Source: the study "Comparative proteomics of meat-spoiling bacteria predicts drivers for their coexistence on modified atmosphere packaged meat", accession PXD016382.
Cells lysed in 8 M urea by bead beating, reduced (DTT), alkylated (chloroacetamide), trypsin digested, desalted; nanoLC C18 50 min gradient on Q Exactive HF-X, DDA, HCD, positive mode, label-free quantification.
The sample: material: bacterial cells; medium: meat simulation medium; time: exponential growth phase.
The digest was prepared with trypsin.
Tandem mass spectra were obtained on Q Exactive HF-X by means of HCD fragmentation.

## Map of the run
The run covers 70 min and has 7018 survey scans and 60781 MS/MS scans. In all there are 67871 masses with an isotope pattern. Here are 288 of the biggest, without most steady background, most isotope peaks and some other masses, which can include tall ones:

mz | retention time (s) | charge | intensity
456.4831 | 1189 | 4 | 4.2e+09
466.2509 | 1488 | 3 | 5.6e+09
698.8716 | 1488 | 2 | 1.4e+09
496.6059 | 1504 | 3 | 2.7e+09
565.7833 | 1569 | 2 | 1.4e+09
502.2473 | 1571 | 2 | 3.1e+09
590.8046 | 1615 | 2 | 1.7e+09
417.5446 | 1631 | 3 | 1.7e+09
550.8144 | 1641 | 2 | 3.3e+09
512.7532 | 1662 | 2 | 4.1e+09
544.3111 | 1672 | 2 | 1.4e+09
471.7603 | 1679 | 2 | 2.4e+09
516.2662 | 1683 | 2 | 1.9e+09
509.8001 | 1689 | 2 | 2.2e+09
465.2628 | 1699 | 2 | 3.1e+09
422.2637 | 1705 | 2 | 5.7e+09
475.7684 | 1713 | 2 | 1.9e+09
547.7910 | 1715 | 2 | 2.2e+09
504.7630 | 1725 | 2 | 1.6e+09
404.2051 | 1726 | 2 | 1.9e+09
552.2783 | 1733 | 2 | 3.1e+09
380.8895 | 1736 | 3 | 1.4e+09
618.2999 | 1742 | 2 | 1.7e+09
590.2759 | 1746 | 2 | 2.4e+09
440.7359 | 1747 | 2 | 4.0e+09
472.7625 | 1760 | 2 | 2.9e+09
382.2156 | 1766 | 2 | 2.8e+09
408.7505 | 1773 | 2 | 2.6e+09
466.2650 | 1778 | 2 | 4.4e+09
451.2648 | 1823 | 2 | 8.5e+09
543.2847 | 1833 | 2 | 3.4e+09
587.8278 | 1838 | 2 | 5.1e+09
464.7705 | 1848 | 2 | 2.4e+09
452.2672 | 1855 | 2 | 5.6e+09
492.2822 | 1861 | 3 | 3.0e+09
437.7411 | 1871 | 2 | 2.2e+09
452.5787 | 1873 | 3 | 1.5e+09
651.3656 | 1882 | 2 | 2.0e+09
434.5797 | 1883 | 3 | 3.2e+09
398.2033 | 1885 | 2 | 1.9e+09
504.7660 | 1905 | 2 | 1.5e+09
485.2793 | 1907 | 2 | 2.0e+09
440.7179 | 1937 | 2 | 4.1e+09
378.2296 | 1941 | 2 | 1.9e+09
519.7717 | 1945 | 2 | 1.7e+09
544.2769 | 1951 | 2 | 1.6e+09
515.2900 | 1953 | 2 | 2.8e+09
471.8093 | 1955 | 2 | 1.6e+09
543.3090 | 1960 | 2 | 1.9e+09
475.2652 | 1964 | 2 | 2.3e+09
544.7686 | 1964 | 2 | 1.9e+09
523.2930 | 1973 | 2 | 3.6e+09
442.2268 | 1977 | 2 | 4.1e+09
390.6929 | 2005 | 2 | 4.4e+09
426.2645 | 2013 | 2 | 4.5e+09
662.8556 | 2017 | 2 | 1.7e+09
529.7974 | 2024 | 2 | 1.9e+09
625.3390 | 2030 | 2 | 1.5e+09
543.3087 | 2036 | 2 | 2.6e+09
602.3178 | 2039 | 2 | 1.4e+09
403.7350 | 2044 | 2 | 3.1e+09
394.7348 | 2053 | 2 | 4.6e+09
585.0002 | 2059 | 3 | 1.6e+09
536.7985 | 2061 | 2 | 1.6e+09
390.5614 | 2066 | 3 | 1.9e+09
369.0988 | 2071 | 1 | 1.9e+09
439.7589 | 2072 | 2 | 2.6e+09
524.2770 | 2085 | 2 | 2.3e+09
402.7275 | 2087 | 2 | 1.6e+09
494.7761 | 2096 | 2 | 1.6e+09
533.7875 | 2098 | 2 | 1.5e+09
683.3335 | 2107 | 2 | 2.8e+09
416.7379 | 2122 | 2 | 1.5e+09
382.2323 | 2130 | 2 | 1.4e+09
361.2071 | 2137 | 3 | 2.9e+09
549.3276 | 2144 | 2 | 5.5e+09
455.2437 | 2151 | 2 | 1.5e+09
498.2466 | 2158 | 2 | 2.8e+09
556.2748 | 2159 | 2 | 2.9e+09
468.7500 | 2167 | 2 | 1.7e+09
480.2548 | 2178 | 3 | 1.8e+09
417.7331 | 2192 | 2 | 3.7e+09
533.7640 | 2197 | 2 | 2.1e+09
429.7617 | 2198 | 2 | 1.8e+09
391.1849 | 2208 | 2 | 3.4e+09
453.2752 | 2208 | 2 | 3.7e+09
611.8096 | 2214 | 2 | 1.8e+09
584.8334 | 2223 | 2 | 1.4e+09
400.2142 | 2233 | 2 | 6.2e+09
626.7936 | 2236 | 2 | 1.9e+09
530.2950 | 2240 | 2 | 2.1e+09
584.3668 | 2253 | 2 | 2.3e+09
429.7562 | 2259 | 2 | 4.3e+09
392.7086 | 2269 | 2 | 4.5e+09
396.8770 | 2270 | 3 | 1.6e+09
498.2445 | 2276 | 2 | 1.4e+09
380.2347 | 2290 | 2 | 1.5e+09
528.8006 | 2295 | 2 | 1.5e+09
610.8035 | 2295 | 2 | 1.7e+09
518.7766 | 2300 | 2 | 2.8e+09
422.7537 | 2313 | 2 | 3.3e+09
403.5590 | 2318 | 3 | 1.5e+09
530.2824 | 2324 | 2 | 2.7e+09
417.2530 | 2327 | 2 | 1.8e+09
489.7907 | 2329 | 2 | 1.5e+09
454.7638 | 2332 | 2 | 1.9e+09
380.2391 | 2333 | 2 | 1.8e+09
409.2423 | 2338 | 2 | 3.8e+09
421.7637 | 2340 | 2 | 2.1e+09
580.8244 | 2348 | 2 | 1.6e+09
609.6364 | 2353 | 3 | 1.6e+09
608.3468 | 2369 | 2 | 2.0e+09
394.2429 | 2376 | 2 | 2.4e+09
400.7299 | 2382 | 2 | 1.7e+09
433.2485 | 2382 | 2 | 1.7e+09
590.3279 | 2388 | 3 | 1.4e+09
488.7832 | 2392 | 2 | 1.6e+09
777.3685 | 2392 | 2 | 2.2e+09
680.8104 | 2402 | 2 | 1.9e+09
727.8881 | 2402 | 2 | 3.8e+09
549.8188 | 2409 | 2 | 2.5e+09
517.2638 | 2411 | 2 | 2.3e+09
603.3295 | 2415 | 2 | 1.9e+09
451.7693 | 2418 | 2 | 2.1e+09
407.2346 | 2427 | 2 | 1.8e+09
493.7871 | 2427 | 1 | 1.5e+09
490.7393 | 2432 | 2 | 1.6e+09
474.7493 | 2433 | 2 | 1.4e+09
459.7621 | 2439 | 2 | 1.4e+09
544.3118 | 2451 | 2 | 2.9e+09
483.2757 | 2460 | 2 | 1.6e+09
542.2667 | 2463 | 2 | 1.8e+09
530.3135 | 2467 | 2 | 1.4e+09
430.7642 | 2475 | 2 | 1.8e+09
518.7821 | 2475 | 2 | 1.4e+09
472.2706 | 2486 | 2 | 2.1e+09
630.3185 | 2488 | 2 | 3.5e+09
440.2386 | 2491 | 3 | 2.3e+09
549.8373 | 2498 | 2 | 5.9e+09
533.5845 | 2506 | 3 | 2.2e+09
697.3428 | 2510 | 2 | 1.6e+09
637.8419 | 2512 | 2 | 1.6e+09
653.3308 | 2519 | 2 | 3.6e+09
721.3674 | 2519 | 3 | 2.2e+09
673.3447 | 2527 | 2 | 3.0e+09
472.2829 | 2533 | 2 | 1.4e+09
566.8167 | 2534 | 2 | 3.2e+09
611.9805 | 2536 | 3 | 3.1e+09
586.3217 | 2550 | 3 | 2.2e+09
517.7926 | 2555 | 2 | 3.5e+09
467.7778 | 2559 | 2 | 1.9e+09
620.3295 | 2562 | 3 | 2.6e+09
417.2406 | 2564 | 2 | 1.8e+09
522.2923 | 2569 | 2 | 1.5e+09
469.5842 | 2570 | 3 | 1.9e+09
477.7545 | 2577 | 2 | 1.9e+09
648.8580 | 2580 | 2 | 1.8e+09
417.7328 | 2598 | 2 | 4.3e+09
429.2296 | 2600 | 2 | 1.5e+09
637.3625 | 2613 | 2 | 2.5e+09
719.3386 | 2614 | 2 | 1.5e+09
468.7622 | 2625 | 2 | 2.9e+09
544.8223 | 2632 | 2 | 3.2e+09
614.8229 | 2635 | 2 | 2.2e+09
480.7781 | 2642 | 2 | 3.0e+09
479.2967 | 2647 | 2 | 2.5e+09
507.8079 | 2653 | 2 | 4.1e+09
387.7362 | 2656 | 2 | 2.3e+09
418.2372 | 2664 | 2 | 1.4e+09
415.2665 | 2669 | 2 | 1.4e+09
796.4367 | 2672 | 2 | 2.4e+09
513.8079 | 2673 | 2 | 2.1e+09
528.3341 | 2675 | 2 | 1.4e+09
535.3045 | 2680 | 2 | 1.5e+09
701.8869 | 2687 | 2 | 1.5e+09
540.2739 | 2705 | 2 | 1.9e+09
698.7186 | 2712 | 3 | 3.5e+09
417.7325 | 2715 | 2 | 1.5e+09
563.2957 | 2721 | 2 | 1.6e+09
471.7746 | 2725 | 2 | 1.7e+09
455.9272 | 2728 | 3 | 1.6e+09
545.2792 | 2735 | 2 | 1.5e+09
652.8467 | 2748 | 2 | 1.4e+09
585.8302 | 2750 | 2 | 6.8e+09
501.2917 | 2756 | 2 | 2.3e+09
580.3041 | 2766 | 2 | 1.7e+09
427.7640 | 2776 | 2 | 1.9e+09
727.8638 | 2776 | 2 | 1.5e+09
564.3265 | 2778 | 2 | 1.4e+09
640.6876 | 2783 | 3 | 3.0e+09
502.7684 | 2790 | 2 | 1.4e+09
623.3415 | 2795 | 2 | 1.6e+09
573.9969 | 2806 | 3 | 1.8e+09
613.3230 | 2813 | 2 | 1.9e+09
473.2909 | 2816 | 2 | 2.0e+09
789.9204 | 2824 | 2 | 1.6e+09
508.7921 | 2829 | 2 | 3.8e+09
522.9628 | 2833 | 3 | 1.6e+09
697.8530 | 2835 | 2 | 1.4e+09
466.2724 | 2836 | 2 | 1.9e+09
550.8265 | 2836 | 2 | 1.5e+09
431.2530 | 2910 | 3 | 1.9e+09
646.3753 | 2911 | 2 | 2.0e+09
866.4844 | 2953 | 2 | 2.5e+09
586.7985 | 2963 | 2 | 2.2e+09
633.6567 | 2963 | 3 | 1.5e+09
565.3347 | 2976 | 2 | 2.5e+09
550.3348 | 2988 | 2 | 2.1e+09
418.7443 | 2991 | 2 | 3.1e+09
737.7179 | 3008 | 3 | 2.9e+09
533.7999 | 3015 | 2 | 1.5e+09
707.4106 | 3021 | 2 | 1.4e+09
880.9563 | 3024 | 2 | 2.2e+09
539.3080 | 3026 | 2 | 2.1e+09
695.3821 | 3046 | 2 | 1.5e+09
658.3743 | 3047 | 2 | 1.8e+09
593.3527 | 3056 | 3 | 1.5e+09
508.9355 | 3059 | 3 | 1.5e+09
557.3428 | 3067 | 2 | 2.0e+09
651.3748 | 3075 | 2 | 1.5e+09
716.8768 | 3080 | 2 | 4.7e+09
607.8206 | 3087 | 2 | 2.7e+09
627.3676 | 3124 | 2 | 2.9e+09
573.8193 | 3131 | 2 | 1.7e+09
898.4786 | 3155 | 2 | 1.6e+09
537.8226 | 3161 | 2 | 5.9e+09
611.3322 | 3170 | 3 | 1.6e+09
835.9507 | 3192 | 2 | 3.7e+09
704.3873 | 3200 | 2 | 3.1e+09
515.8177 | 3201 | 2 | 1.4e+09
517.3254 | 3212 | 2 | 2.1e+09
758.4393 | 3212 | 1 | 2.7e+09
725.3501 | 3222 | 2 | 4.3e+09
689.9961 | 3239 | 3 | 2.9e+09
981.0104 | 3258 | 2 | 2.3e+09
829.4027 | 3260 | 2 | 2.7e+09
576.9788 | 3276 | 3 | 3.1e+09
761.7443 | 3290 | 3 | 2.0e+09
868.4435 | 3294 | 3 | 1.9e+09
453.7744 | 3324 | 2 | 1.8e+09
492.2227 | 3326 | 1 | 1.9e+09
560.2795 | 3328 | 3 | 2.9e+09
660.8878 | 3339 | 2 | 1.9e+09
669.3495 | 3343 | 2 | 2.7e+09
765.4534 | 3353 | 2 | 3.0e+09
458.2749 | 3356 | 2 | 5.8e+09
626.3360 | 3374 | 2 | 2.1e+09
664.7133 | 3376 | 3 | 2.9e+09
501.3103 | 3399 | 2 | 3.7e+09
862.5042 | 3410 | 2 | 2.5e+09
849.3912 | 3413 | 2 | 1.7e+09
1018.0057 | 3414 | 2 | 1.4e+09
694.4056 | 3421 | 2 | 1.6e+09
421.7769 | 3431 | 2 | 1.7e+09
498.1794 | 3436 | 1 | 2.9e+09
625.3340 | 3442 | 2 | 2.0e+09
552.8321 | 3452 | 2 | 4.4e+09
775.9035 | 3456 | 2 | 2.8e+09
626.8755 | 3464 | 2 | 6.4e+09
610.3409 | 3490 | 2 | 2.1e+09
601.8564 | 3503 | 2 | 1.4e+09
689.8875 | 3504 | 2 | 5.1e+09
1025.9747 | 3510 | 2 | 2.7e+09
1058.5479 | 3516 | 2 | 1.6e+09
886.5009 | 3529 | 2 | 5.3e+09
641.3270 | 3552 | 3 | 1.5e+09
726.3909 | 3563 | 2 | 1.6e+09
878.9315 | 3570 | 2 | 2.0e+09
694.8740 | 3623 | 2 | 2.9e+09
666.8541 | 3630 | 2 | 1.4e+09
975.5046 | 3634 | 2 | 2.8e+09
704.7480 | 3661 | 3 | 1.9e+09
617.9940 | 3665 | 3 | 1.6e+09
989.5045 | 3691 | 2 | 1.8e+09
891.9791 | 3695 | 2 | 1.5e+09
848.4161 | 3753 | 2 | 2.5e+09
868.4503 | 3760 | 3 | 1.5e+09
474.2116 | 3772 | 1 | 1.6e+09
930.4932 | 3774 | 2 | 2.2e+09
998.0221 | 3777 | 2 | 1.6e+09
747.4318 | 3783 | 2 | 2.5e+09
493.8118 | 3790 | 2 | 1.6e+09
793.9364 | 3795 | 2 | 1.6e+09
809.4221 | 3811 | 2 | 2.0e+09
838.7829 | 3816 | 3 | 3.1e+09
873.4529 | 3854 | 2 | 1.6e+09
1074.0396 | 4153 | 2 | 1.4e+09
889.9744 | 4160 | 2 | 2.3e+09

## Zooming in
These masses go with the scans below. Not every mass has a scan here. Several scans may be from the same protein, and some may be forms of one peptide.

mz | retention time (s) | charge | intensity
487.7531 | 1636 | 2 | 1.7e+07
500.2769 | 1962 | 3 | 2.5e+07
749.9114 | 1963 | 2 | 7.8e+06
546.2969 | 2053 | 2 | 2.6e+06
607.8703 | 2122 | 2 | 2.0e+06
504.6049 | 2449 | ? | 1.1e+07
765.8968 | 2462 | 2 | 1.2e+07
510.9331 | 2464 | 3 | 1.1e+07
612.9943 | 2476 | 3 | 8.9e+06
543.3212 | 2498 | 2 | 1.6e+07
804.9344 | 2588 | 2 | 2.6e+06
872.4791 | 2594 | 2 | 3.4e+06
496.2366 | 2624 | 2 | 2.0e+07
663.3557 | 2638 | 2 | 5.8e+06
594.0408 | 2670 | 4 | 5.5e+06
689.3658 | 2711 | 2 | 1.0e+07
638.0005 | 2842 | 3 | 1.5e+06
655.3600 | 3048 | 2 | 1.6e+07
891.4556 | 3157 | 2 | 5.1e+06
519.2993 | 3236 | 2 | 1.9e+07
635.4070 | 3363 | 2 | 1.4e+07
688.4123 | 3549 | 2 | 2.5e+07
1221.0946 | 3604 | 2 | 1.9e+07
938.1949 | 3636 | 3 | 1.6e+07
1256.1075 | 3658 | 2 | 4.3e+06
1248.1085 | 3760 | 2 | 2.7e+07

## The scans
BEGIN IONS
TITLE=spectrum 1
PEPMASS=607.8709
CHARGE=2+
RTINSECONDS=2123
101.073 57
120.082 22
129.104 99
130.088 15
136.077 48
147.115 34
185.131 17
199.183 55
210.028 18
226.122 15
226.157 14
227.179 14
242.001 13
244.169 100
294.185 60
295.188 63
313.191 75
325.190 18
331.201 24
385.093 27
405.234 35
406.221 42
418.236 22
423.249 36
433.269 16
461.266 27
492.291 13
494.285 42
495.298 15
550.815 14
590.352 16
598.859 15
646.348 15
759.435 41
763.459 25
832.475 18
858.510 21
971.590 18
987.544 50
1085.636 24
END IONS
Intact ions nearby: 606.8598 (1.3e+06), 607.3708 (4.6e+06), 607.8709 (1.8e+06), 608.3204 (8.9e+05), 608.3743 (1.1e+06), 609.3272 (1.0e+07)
Ion assignments: {"129.104": "y1-H2O", "130.088": "y1-NH3", "147.115": "y1", "226.122": "b2-NH3", "313.191": "y3-H2O", "331.201": "y3", "418.236": "y4", "433.269": "b8-H2O++", "598.859": "precursor-NH3++", "646.348": "y6", "759.435": "y7", "858.510": "y8", "971.590": "y9", "1085.636": "y10"}
Leading candidate: KNLVIVESPSK picked at isotope +1
Confidence: confident
Source protein: DNA topoisomerase 1 (topA, A0AB35G0T6)

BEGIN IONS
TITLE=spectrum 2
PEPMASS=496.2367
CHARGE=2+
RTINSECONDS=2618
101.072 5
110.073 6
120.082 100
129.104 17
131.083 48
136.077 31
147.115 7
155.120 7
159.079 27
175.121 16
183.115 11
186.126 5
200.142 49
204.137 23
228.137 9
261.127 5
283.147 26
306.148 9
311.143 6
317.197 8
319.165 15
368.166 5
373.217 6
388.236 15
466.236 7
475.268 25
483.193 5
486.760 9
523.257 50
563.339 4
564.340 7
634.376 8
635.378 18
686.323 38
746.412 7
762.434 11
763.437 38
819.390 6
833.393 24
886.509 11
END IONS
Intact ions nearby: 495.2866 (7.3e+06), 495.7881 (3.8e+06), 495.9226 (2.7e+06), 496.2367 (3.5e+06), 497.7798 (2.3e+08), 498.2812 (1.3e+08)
Ion assignments: {"120.082": "F immonium", "129.104": "y1-H2O", "131.083": "a2", "136.077": "Y immonium", "147.115": "y1", "159.079": "b2", "186.126": "y2-H2O", "204.137": "y2", "283.147": "internal-FY-CO", "306.148": "b3", "311.143": "internal-FY", "319.165": "y3", "368.166": "internal-FYG", "466.236": "y4", "483.193": "internal-YGFD", "523.257": "y5", "686.323": "y6", "833.393": "y7"}
Leading candidate: SAFYGFDGK
Confidence: confident
Source protein: DNA topoisomerase 1 (topA, A0AB35G0T6)

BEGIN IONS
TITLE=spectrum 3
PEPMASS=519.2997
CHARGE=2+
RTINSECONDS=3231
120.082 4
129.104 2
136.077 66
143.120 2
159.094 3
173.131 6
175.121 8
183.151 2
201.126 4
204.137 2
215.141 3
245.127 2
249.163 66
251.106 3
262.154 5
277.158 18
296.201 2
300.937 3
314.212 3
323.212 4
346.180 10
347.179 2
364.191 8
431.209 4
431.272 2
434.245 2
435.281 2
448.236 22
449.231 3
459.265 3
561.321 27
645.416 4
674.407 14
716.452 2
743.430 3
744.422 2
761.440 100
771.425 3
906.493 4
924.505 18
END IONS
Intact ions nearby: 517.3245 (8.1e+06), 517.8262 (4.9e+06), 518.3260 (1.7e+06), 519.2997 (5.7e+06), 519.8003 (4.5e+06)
Ion assignments: {"136.077": "Y immonium", "159.094": "W immonium", "173.131": "internal-SL-CO", "175.121": "y1", "201.126": "internal-SL", "245.127": "y2-NH3", "249.163": "a2", "251.106": "internal-YS", "262.154": "y2", "277.158": "b2", "296.201": "internal-SLI-H2O", "314.212": "internal-SLI", "346.180": "b3-H2O", "364.191": "b3", "431.209": "y3-NH3", "448.236": "y3", "459.265": "b4-H2O", "561.321": "y4", "674.407": "y5", "743.430": "y6-H2O", "761.440": "y6", "906.493": "y7-H2O", "924.505": "y7"}
Leading candidate: LYSLIWSR
Confidence: confident
Source protein: DNA topoisomerase 1 (topA, A0AB35G0T6)

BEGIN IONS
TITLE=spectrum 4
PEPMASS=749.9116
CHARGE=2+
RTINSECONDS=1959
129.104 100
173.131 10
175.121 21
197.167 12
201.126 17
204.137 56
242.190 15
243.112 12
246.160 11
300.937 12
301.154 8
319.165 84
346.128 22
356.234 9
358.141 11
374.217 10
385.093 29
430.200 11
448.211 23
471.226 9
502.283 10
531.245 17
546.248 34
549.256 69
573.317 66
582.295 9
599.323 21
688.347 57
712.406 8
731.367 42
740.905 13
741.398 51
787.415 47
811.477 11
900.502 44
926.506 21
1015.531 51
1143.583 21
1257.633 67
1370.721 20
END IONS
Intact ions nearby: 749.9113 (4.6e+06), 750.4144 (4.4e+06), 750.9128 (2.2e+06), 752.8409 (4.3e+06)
Ion assignments: {"175.121": "y1", "242.190": "b2", "243.112": "internal-NQ", "246.160": "y2", "356.234": "b3", "358.141": "internal-NQD", "374.217": "y3", "471.226": "internal-INQD", "502.283": "y4", "573.317": "y5", "582.295": "b5-NH3", "599.323": "b5", "688.347": "y6", "712.406": "b6", "740.905": "precursor-H2O++", "741.398": "precursor-NH3++", "787.415": "y7", "811.477": "b7", "900.502": "y8", "926.506": "b8", "1015.531": "y9", "1143.583": "y10", "1257.633": "y11", "1370.721": "y12"}
Leading candidate: KINQDLVDAQQAR
Confidence: confident
Source protein: DNA topoisomerase 1 (topA, A0AB35G0T6)

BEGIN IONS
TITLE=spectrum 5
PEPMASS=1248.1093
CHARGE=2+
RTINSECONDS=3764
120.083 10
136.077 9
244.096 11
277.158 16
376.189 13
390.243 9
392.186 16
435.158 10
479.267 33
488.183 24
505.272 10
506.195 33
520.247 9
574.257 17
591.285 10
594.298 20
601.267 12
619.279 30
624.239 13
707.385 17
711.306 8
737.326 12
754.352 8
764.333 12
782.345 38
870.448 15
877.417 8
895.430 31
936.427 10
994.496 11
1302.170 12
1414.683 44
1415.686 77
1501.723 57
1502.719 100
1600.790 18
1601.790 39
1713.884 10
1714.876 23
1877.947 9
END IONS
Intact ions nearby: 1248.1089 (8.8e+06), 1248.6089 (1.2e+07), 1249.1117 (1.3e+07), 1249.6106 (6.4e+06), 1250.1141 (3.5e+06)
Ion assignments: {"120.083": "F immonium", "136.077": "Y immonium", "244.096": "b3", "277.158": "internal-LY", "376.189": "internal-FDL", "390.243": "internal-LYL", "392.186": "internal-DLY", "435.158": "internal-GDFD", "479.267": "y4", "488.183": "b5-H2O", "505.272": "internal-DLYL", "506.195": "b5", "591.285": "a6", "594.298": "y5", "601.267": "b6-H2O", "619.279": "b6", "707.385": "y6", "754.352": "a7", "764.333": "b7-H2O", "782.345": "b7", "870.448": "y7", "877.417": "b8-H2O", "895.430": "b8", "994.496": "b9", "1414.683": "y12", "1501.723": "y13", "1502.719": "y13 isotope", "1600.790": "y14", "1713.884": "y15"}
Leading candidate: AGDFDLYLVSPQTSMYLDGFQK
Confidence: confident
Source protein: PTS cellobiose transporter subunit IIB (KII88_03070, A0AB35FY55)

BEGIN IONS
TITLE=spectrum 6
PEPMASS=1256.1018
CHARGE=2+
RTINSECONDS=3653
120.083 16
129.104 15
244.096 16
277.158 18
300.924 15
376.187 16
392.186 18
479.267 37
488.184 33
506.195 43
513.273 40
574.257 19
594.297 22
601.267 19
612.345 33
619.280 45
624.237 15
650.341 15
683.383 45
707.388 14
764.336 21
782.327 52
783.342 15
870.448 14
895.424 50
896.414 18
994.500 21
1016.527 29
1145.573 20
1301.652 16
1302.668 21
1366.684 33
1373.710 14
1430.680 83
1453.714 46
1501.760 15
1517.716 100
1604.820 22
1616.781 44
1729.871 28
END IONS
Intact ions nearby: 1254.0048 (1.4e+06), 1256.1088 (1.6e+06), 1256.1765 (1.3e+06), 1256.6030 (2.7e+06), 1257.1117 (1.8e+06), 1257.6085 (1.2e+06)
Against scan 5, the neutral mass is about 15.98 Da heavier. Recurring here: that scan's b5, b6, b8, b9, y4, y5, y6 and y7. Moved by the same mass: scan 5's y12 to 1430.680, y13 to 1517.716, y14 to 1616.781, y15 to 1729.871.
Ion assignments: {"120.083": "F immonium", "129.104": "y1-H2O", "244.096": "b3", "277.158": "internal-LY", "392.186": "internal-DLY", "479.267": "y4", "488.184": "b5-H2O", "506.195": "b5", "594.297": "y5", "601.267": "b6-H2O", "619.280": "b6", "707.388": "y6", "764.336": "b7-H2O", "870.448": "y7", "895.424": "b8", "994.500": "b9", "1366.684": "y12-CH4SO", "1430.680": "y12", "1453.714": "y13-CH4SO", "1517.716": "y13", "1616.781": "y14", "1729.871": "y15"}
Leading candidate: AGDFDLYLVSPQTSM[Oxidation]YLDGFQK
Confidence: fairly confident
Source protein: PTS cellobiose transporter subunit IIB (KII88_03070, A0AB35FY55)

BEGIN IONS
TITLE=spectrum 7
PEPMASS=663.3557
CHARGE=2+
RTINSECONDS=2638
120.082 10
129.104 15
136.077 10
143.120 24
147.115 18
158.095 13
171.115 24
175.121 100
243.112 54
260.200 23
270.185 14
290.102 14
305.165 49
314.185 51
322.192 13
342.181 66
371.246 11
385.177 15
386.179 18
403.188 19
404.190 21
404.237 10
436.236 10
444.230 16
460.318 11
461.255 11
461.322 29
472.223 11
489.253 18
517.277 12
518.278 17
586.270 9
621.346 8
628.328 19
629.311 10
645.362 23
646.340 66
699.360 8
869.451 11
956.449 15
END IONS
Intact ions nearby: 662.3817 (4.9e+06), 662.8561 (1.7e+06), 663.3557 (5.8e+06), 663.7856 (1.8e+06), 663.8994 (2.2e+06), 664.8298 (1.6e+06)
Ion assignments: {"136.077": "Y immonium", "143.120": "a2", "158.095": "y1-NH3", "171.115": "b2", "175.121": "y1", "586.270": "y4", "699.360": "y5"}
Leading candidate: GIGQTGLITYM[Oxidation]R
Confidence: fairly confident
Source protein: DNA topoisomerase 1 (topA, A0AB35G0T6)

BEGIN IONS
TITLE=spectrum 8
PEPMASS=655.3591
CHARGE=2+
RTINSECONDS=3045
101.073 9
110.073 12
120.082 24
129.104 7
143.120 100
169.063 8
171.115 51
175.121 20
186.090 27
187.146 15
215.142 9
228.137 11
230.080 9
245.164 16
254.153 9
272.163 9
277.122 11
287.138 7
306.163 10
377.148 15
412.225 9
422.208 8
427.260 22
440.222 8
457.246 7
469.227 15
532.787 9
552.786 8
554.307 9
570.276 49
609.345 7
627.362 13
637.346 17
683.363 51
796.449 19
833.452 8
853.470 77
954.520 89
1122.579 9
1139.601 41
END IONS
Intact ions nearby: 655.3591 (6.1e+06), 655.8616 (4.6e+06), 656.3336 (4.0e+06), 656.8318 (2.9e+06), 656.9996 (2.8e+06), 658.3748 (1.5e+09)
Compared with scan 7, the neutral mass is about 15.99 Da lighter. Recurring here: that scan's b2 and y1. Moved by the same mass: scan 7's y4 to 570.276, y5 to 683.363.
Ion assignments: {"101.073": "Q immonium", "143.120": "a2", "171.115": "b2", "175.121": "y1", "186.090": "internal-GQ", "187.146": "internal-IT-CO", "215.142": "internal-IT", "228.137": "b3", "254.153": "internal-TGL-H2O", "272.163": "internal-TGL", "287.138": "internal-GQT", "306.163": "y2", "440.222": "b5-NH3", "457.246": "b5", "469.227": "y3", "532.787": "y9-H2O++", "570.276": "y4", "609.345": "b7-H2O", "683.363": "y5", "796.449": "y6", "853.470": "y7", "954.520": "y8", "1122.579": "y10-NH3", "1139.601": "y10"}
Leading candidate: GIGQTGLITYMR
Confidence: confident
Source protein: DNA topoisomerase 1 (topA, A0AB35G0T6)

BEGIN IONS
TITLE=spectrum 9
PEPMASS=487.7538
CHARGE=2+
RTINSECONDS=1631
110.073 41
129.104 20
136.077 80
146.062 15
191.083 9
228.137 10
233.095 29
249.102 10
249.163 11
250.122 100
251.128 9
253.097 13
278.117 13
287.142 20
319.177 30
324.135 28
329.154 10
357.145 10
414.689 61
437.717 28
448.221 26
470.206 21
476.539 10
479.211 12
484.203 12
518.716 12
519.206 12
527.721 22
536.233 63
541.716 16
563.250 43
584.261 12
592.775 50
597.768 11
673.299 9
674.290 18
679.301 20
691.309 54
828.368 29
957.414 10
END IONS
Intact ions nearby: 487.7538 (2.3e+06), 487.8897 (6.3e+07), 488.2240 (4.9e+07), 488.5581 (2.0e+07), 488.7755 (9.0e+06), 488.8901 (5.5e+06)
Ion assignments: {"437.717": "y8++"}
Leading candidate: VPEDEVSKA picked at isotope +1
Confidence: tentative
Alternative assignments: VAIGADWDK (doubtful)
Source protein: DNA topoisomerase 1 (topA, A0AB35G0T6), if the peptide is right

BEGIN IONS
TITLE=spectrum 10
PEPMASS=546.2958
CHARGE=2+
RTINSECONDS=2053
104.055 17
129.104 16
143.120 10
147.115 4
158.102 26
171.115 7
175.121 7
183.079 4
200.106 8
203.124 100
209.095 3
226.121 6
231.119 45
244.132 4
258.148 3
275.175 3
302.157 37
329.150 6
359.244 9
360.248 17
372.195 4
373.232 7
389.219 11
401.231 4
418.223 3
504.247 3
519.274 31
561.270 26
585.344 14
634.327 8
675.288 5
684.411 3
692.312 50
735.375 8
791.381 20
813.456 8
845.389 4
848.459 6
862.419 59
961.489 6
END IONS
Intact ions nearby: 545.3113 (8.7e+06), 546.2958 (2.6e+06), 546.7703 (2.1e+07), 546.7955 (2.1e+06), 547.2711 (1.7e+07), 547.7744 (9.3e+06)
Ion assignments: {"129.104": "y1-H2O", "147.115": "y1", "226.121": "b2-H2O", "244.132": "b2", "634.327": "y5", "735.375": "y6", "848.459": "y7"}
Leading candidate: DKLTPDQFK
Confidence: fairly confident
Source protein: DNA topoisomerase 1 (topA, A0AB35G0T6) (or a close relative)
Likely interfering peptide: MVAVMGDNQK/2 at m/z 546.77, with b2 231.119, y2 275.175, b3 302.157, y3 389.219, y4 504.247, y5 561.270, y6 692.312, y7 791.381, y8 862.419, y9 961.489

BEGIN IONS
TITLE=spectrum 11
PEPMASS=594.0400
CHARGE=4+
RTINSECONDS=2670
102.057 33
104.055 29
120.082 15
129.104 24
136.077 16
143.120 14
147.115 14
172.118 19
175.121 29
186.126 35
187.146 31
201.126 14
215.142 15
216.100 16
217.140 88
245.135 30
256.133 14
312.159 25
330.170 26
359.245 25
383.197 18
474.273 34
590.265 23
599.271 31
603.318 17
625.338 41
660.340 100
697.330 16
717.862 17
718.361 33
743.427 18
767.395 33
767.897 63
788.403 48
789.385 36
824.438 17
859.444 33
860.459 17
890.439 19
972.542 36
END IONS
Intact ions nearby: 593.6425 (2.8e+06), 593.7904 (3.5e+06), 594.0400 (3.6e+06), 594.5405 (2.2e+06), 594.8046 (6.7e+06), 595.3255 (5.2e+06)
Ion assignments: {"102.057": "a1", "104.055": "M immonium", "175.121": "y1", "359.245": "y3", "474.273": "y4", "590.265": "b10-H2O++", "599.271": "b10++", "603.318": "y5", "660.340": "y6", "697.330": "b12-H2O++", "789.385": "y7", "890.439": "y8"}
Leading candidate: EQHKDIEMDAITATEGEDAIR picked at isotope +1
Confidence: fairly confident
Source protein: PTS cellobiose transporter subunit IIB (KII88_03070, A0AB35FY55)

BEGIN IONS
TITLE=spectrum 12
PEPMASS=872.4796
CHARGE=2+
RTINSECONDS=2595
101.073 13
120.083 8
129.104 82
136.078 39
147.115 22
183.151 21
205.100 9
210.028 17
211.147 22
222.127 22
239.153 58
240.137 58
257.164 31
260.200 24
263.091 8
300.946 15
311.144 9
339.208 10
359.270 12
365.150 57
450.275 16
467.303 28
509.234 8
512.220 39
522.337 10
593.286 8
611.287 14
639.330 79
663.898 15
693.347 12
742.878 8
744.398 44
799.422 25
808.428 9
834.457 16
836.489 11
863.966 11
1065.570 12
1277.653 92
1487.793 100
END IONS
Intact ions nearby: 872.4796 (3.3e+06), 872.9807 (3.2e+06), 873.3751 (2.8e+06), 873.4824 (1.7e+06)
Ion assignments: {"101.073": "Q immonium", "129.104": "y1-H2O", "136.078": "Y immonium", "147.115": "y1", "183.151": "internal-PL-CO", "211.147": "internal-PL", "239.153": "b2-H2O", "240.137": "b2-NH3", "257.164": "b2", "260.200": "y2", "339.208": "internal-QPL", "359.270": "y3", "450.275": "b4-NH3", "467.303": "b4", "522.337": "y4", "639.330": "y11++", "693.347": "b12++", "742.878": "b13++", "744.398": "y13++", "799.422": "b14++", "808.428": "y14++", "863.966": "precursor-NH3++", "1065.570": "y9", "1277.653": "y11", "1487.793": "y13"}
Leading candidate: KQPLPDNDSVQYVLK
Confidence: confident
Source protein: DNA topoisomerase 1 (topA, A0AB35G0T6)

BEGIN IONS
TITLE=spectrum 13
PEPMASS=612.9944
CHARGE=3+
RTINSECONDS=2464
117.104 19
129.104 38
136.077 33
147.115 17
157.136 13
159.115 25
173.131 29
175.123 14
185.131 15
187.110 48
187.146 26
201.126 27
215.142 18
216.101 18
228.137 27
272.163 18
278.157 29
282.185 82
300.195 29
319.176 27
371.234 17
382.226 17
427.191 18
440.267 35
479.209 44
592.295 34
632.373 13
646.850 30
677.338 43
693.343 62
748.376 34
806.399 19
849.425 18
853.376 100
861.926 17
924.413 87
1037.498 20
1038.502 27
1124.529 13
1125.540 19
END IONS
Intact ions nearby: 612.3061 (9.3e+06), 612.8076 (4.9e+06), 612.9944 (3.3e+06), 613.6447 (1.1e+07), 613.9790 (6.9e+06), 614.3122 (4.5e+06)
Ion assignments: {"187.146": "a2", "215.142": "b2", "440.267": "y4", "646.850": "y11++", "861.926": "y15++"}
Leading candidate: LTNTNPEQHFTLPPAR picked at isotope +1
Confidence: tentative
Source protein: DNA topoisomerase 1 (topA, A0AB35G0T6), if the peptide is right

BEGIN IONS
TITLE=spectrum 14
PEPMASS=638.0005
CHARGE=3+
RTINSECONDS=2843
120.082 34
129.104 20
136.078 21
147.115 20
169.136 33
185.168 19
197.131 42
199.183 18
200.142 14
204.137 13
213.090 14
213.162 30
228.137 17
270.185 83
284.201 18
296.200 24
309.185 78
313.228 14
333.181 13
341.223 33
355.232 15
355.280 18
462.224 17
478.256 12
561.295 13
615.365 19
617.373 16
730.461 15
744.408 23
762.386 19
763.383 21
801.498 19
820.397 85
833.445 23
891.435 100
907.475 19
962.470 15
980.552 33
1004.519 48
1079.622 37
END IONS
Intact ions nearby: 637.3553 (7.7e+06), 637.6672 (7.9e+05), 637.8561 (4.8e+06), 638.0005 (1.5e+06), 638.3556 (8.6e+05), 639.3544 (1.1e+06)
Ion assignments: {"136.078": "Y immonium", "615.365": "y6", "744.408": "y7", "891.435": "y16++", "907.475": "y8"}
Leading candidate: KTMMAAQQLYEGVNLGR picked at isotope +2
Confidence: tentative
Source protein: DNA topoisomerase 1 (topA, A0AB35G0T6), if the peptide is right

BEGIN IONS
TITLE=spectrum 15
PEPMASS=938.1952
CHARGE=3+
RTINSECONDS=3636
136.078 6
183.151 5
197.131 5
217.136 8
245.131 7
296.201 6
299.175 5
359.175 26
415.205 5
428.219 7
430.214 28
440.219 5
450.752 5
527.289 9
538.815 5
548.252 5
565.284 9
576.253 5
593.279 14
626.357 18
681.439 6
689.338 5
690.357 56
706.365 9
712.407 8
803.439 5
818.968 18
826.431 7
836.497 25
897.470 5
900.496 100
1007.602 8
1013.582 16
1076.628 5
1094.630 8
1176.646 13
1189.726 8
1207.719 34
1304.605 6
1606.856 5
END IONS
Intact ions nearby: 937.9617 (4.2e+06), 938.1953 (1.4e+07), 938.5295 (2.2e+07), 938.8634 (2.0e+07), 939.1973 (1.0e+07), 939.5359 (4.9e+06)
Ion assignments: {"136.078": "Y immonium", "197.131": "internal-PV", "217.136": "internal-PF-CO", "245.131": "internal-PF", "296.201": "internal-PVV", "299.175": "b3", "359.175": "internal-PFN", "415.205": "internal-IPM[Oxidation]G", "428.219": "b4", "430.214": "internal-PFNA", "450.752": "y8++", "527.289": "b5", "538.815": "b11-H2O++", "593.279": "internal-PFNAY", "626.357": "y6-CH4SO", "690.357": "y6", "706.365": "internal-PFNAYI", "712.407": "b7", "803.439": "y7", "818.968": "b16++", "836.497": "y8-CH4SO", "900.496": "y8", "1007.602": "b10", "1013.582": "y9", "1076.628": "b11-H2O", "1094.630": "b11", "1176.646": "y10", "1207.719": "b12"}
Leading candidate: IGQEVGKPVVSIPFNAYIPIPM[Oxidation]GIEK
Confidence: fairly confident
Source protein: PTS cellobiose transporter subunit IIB (KII88_03070, A0AB35FY55)

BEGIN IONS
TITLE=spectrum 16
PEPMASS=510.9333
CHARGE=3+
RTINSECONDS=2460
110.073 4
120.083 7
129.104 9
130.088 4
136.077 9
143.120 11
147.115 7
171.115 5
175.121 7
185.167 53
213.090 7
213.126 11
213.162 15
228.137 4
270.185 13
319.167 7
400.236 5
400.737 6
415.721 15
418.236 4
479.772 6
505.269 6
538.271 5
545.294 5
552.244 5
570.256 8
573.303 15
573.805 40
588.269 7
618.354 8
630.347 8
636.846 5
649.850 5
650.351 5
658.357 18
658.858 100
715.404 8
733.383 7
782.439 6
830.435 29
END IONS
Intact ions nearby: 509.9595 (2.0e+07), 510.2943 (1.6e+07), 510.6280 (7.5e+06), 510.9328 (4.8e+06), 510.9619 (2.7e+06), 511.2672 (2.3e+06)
Ion assignments: {"129.104": "y1-H2O", "130.088": "y1-NH3", "147.115": "y1", "319.167": "y3", "415.721": "y8++", "418.236": "y4", "505.269": "y5", "570.256": "b5-H2O", "588.269": "b5", "618.354": "y6", "733.383": "y7", "830.435": "y8"}
Leading candidate: EKDNTLPDLSVGDK
Confidence: confident
Source protein: DNA topoisomerase 1 (topA, A0AB35G0T6)

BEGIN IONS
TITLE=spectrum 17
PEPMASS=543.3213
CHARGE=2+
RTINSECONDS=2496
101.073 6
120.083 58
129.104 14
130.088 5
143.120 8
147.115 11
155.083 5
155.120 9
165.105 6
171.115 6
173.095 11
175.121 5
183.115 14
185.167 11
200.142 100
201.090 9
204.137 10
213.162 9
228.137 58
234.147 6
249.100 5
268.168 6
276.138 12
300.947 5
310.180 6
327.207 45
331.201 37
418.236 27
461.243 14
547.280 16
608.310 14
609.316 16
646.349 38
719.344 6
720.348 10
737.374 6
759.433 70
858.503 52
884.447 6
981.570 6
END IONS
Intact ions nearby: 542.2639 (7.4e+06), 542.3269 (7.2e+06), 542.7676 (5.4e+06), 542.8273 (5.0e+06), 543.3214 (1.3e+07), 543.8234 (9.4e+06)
Ion assignments: {"129.104": "y1-H2O", "130.088": "y1-NH3", "147.115": "y1", "185.167": "internal-LV-CO", "200.142": "a2", "213.162": "internal-LV", "228.137": "b2", "234.147": "y2", "310.180": "b3-NH3", "327.207": "b3", "331.201": "y3", "418.236": "y4", "547.280": "y5", "646.349": "y6", "759.433": "y7", "858.503": "y8"}
Leading candidate: NLVIVESPSK
Confidence: confident
Source protein: DNA topoisomerase 1 (topA, A0AB35G0T6)

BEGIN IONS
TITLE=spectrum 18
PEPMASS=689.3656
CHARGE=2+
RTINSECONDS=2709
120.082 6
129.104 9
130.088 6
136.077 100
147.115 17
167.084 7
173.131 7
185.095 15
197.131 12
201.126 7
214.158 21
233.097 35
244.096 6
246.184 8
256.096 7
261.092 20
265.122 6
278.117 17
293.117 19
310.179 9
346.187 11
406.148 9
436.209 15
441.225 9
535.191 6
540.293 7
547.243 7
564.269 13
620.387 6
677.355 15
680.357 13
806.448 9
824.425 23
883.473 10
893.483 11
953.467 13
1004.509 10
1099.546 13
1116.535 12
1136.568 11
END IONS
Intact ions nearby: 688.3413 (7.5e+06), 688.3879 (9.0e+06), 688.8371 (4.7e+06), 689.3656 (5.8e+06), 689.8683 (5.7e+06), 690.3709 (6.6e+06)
Ion assignments: {"120.082": "F immonium", "129.104": "y1-H2O", "130.088": "y1-NH3", "147.115": "y1", "214.158": "a2", "246.184": "y2", "620.387": "y5", "680.357": "precursor-H2O++", "806.448": "y7", "893.483": "y8", "1004.509": "y9-NH3", "1136.568": "y10"}
Leading candidate: QIDQSADFNIVK
Confidence: confident
Source protein: DNA topoisomerase 1 (topA, A0AB35G0T6)
Likely interfering peptide: EMYEFIQSSDK/2 at m/z 688.81, with b2 261.092, y4 436.209, y5 564.269, y6 677.355, y7 824.425, y8 953.467, y9 1116.535

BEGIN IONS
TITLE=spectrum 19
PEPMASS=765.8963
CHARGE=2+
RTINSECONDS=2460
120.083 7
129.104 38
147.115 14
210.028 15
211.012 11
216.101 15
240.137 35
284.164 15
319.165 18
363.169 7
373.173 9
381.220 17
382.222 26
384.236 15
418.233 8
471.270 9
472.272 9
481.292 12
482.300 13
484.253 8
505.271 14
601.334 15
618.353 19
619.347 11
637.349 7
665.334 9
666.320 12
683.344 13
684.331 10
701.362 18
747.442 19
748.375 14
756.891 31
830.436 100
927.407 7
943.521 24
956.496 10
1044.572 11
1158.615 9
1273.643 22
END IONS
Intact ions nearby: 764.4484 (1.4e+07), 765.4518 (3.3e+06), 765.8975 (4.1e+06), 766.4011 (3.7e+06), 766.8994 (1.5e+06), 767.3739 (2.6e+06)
The same neutral mass as scan 16, at another charge and at about the same time. Recurring here: scan 16's y1, y3, y4, y5, y6 and y8.
Ion assignments: {"129.104": "y1-H2O", "147.115": "y1", "216.101": "internal-NT", "240.137": "b2-H2O", "319.165": "y3", "373.173": "b3", "418.233": "y4", "505.271": "y5", "618.353": "y6", "683.344": "b6-H2O", "684.331": "b6-NH3", "756.891": "precursor-H2O++", "830.436": "y8", "943.521": "y9", "1044.572": "y10", "1158.615": "y11", "1273.643": "y12"}
Leading candidate: EKDNTLPDLSVGDK
Confidence: confident
Source protein: DNA topoisomerase 1 (topA, A0AB35G0T6)

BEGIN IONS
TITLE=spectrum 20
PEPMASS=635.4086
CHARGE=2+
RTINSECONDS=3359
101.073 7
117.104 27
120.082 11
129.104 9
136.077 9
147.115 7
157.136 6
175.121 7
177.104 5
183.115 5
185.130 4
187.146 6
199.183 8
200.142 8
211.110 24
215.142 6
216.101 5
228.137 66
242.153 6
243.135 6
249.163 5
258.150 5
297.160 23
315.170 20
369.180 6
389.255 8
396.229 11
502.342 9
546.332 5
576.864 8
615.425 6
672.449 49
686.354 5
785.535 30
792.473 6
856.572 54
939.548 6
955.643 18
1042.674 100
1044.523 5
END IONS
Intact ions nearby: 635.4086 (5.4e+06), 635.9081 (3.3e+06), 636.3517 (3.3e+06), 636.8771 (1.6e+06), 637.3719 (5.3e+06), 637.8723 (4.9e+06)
Ion assignments: {"101.073": "Q immonium", "157.136": "internal-AL-CO", "175.121": "y1", "185.130": "internal-AL", "187.146": "internal-IT-CO", "200.142": "a2", "211.110": "b2-NH3", "215.142": "internal-IT", "216.101": "internal-QS", "228.137": "b2", "242.153": "internal-ALG", "258.150": "internal-SVA", "297.160": "b3-H2O", "315.170": "b3", "389.255": "y3", "396.229": "b4-H2O", "502.342": "y4", "576.864": "y11-H2O++", "615.425": "y5", "672.449": "y6", "785.535": "y7", "856.572": "y8", "955.643": "y9", "1042.674": "y10"}
Leading candidate: VQSVALGLIITR
Confidence: confident
Source protein: DNA topoisomerase 1 (topA, A0AB35G0T6)

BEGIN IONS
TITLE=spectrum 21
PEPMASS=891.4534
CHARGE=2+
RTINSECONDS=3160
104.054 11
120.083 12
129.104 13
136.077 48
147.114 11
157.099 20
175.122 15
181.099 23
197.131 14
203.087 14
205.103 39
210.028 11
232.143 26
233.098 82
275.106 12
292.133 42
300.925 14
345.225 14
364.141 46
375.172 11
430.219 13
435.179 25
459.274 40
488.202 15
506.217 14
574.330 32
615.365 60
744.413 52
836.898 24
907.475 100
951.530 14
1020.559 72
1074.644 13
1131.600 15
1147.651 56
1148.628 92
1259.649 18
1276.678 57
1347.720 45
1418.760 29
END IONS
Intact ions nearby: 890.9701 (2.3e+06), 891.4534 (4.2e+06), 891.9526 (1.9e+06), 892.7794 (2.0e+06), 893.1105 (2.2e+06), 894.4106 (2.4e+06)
Ion assignments: {"104.054": "M immonium", "129.104": "internal-GV-CO", "136.077": "Y immonium", "157.099": "internal-GV", "175.122": "y1", "203.087": "internal-MA", "205.103": "a2", "232.143": "y2", "233.098": "b2", "345.225": "y3", "364.141": "b3", "435.179": "b4", "459.274": "y4", "488.202": "b5-H2O", "506.217": "b5", "615.365": "y6", "744.413": "y7", "907.475": "y8", "1020.559": "y9", "1131.600": "y10-NH3", "1148.628": "y10", "1259.649": "y11-NH3", "1276.678": "y11", "1347.720": "y12", "1418.760": "y13"}
Leading candidate: TMMAAQQLYEGVNLGR
Confidence: confident
Source protein: DNA topoisomerase 1 (topA, A0AB35G0T6)

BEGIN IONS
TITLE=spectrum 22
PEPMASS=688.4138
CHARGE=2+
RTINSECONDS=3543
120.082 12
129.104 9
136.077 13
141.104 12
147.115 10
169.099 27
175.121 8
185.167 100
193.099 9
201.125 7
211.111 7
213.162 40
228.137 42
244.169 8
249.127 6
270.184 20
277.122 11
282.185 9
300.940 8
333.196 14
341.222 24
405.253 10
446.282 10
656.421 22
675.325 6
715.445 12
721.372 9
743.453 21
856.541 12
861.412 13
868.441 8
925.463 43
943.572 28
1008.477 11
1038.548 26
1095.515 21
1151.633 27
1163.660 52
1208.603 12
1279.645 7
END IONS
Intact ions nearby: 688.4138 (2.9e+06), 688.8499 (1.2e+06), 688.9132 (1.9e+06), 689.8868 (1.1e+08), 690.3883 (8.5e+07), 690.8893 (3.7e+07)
Ion assignments: {"129.104": "y1-H2O", "136.077": "Y immonium", "147.115": "y1", "185.167": "a2", "201.125": "internal-SI", "213.162": "b2", "270.184": "b3", "333.196": "y2", "446.282": "y3", "656.421": "y5", "743.453": "y6", "856.541": "y7", "943.572": "y8", "1163.660": "y10"}
Leading candidate: LVGYSISPILWK
Confidence: confident
Source protein: DNA topoisomerase 1 (topA, A0AB35G0T6)

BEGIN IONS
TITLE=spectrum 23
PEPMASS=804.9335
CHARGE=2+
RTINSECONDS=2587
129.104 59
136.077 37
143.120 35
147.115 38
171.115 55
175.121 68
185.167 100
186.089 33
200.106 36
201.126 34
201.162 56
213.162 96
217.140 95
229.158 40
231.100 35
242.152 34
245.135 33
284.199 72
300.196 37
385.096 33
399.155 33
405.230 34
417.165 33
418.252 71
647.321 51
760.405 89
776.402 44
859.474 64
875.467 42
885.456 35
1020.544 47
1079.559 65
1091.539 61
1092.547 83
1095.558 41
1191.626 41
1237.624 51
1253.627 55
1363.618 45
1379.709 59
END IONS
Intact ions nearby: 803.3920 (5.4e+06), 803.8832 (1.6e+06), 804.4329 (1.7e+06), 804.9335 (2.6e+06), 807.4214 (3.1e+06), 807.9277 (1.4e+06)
Ion assignments: no ion series assigned
Leading candidate: none found

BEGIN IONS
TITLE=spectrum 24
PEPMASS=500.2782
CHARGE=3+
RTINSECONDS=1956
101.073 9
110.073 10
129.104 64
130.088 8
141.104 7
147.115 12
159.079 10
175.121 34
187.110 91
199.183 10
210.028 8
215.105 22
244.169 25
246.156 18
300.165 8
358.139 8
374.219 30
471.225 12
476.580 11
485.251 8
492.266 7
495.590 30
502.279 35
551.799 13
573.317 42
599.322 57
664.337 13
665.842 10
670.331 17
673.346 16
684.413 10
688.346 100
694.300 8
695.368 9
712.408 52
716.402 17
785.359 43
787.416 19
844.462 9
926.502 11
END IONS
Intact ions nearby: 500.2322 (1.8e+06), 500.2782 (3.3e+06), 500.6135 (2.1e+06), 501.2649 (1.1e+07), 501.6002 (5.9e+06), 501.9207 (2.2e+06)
The same neutral mass as scan 4, at another charge and at about the same time. Recurring here: that scan's b8, y1, y2, y3, y4, y5, y6 and y7.
Ion assignments: {"101.073": "Q immonium", "175.121": "y1", "187.110": "internal-VD-CO", "215.105": "internal-VD", "246.156": "y2", "300.165": "b5++", "358.139": "internal-NQD", "374.219": "y3", "471.225": "internal-INQD", "485.251": "y4-NH3", "502.279": "y4", "573.317": "y5", "599.322": "b5", "670.331": "y6-H2O", "684.413": "a6", "688.346": "y6", "712.408": "b6", "787.416": "y7", "926.502": "b8"}
Leading candidate: KINQDLVDAQQAR
Confidence: confident
Source protein: DNA topoisomerase 1 (topA, A0AB35G0T6)

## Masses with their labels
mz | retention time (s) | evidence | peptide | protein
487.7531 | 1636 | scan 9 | VPEDEVSKA picked at isotope +1 (uncertain) | topA, if the peptide is right
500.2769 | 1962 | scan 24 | KINQDLVDAQQAR | topA
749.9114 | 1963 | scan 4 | KINQDLVDAQQAR | topA
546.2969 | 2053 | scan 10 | DKLTPDQFK | topA (or a close relative)
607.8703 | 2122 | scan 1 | KNLVIVESPSK picked at isotope +1 | topA
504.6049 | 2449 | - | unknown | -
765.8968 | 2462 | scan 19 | EKDNTLPDLSVGDK | topA
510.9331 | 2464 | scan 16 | EKDNTLPDLSVGDK | topA
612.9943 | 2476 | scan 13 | LTNTNPEQHFTLPPAR picked at isotope +1 (only a guess) | topA, if the peptide is right
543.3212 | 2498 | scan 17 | NLVIVESPSK | topA
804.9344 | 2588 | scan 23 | unknown | -
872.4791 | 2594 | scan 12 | KQPLPDNDSVQYVLK | topA
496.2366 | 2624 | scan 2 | SAFYGFDGK | topA
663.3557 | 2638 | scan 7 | GIGQTGLITYM[Oxidation]R | topA
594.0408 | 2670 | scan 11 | EQHKDIEMDAITATEGEDAIR picked at isotope +1 | PTS cellobiose transporter subunit IIB (A0AB35FY55)
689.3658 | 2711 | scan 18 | QIDQSADFNIVK | topA
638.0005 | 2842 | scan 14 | KTMMAAQQLYEGVNLGR picked at isotope +2 (only a guess) | topA, if the peptide is right
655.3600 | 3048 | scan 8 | GIGQTGLITYMR | topA
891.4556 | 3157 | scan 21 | TMMAAQQLYEGVNLGR | topA
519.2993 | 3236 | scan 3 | LYSLIWSR | topA
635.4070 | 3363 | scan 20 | VQSVALGLIITR | topA
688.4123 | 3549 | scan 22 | LVGYSISPILWK | topA
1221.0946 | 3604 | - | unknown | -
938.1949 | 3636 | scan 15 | IGQEVGKPVVSIPFNAYIPIPM[Oxidation]GIEK | PTS cellobiose transporter subunit IIB (A0AB35FY55)
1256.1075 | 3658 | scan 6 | AGDFDLYLVSPQTSM[Oxidation]YLDGFQK | PTS cellobiose transporter subunit IIB (A0AB35FY55)
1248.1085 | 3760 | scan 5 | AGDFDLYLVSPQTSMYLDGFQK | PTS cellobiose transporter subunit IIB (A0AB35FY55)

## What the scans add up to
- Scans 1, 2, 3, 4, 7, 8, 10, 12, 16, 17, 18, 19, 20, 21, 22 and 24: 13 peptides of DNA topoisomerase 1 (topA, A0AB35G0T6). These scans cover residues 26-36, 150-162, 168-179, 190-201, 229-264, 298-325, 386-402 and 448-461 of its 696 residues. 1 of the peptides could also come from a close relative. Scans 9, 13 and 14 may belong here too.
- Scans 5, 6, 11 and 15: 3 peptides of PTS cellobiose transporter subunit IIB (KII88_03070, A0AB35FY55). These scans cover residues 27-95 of its 104 residues.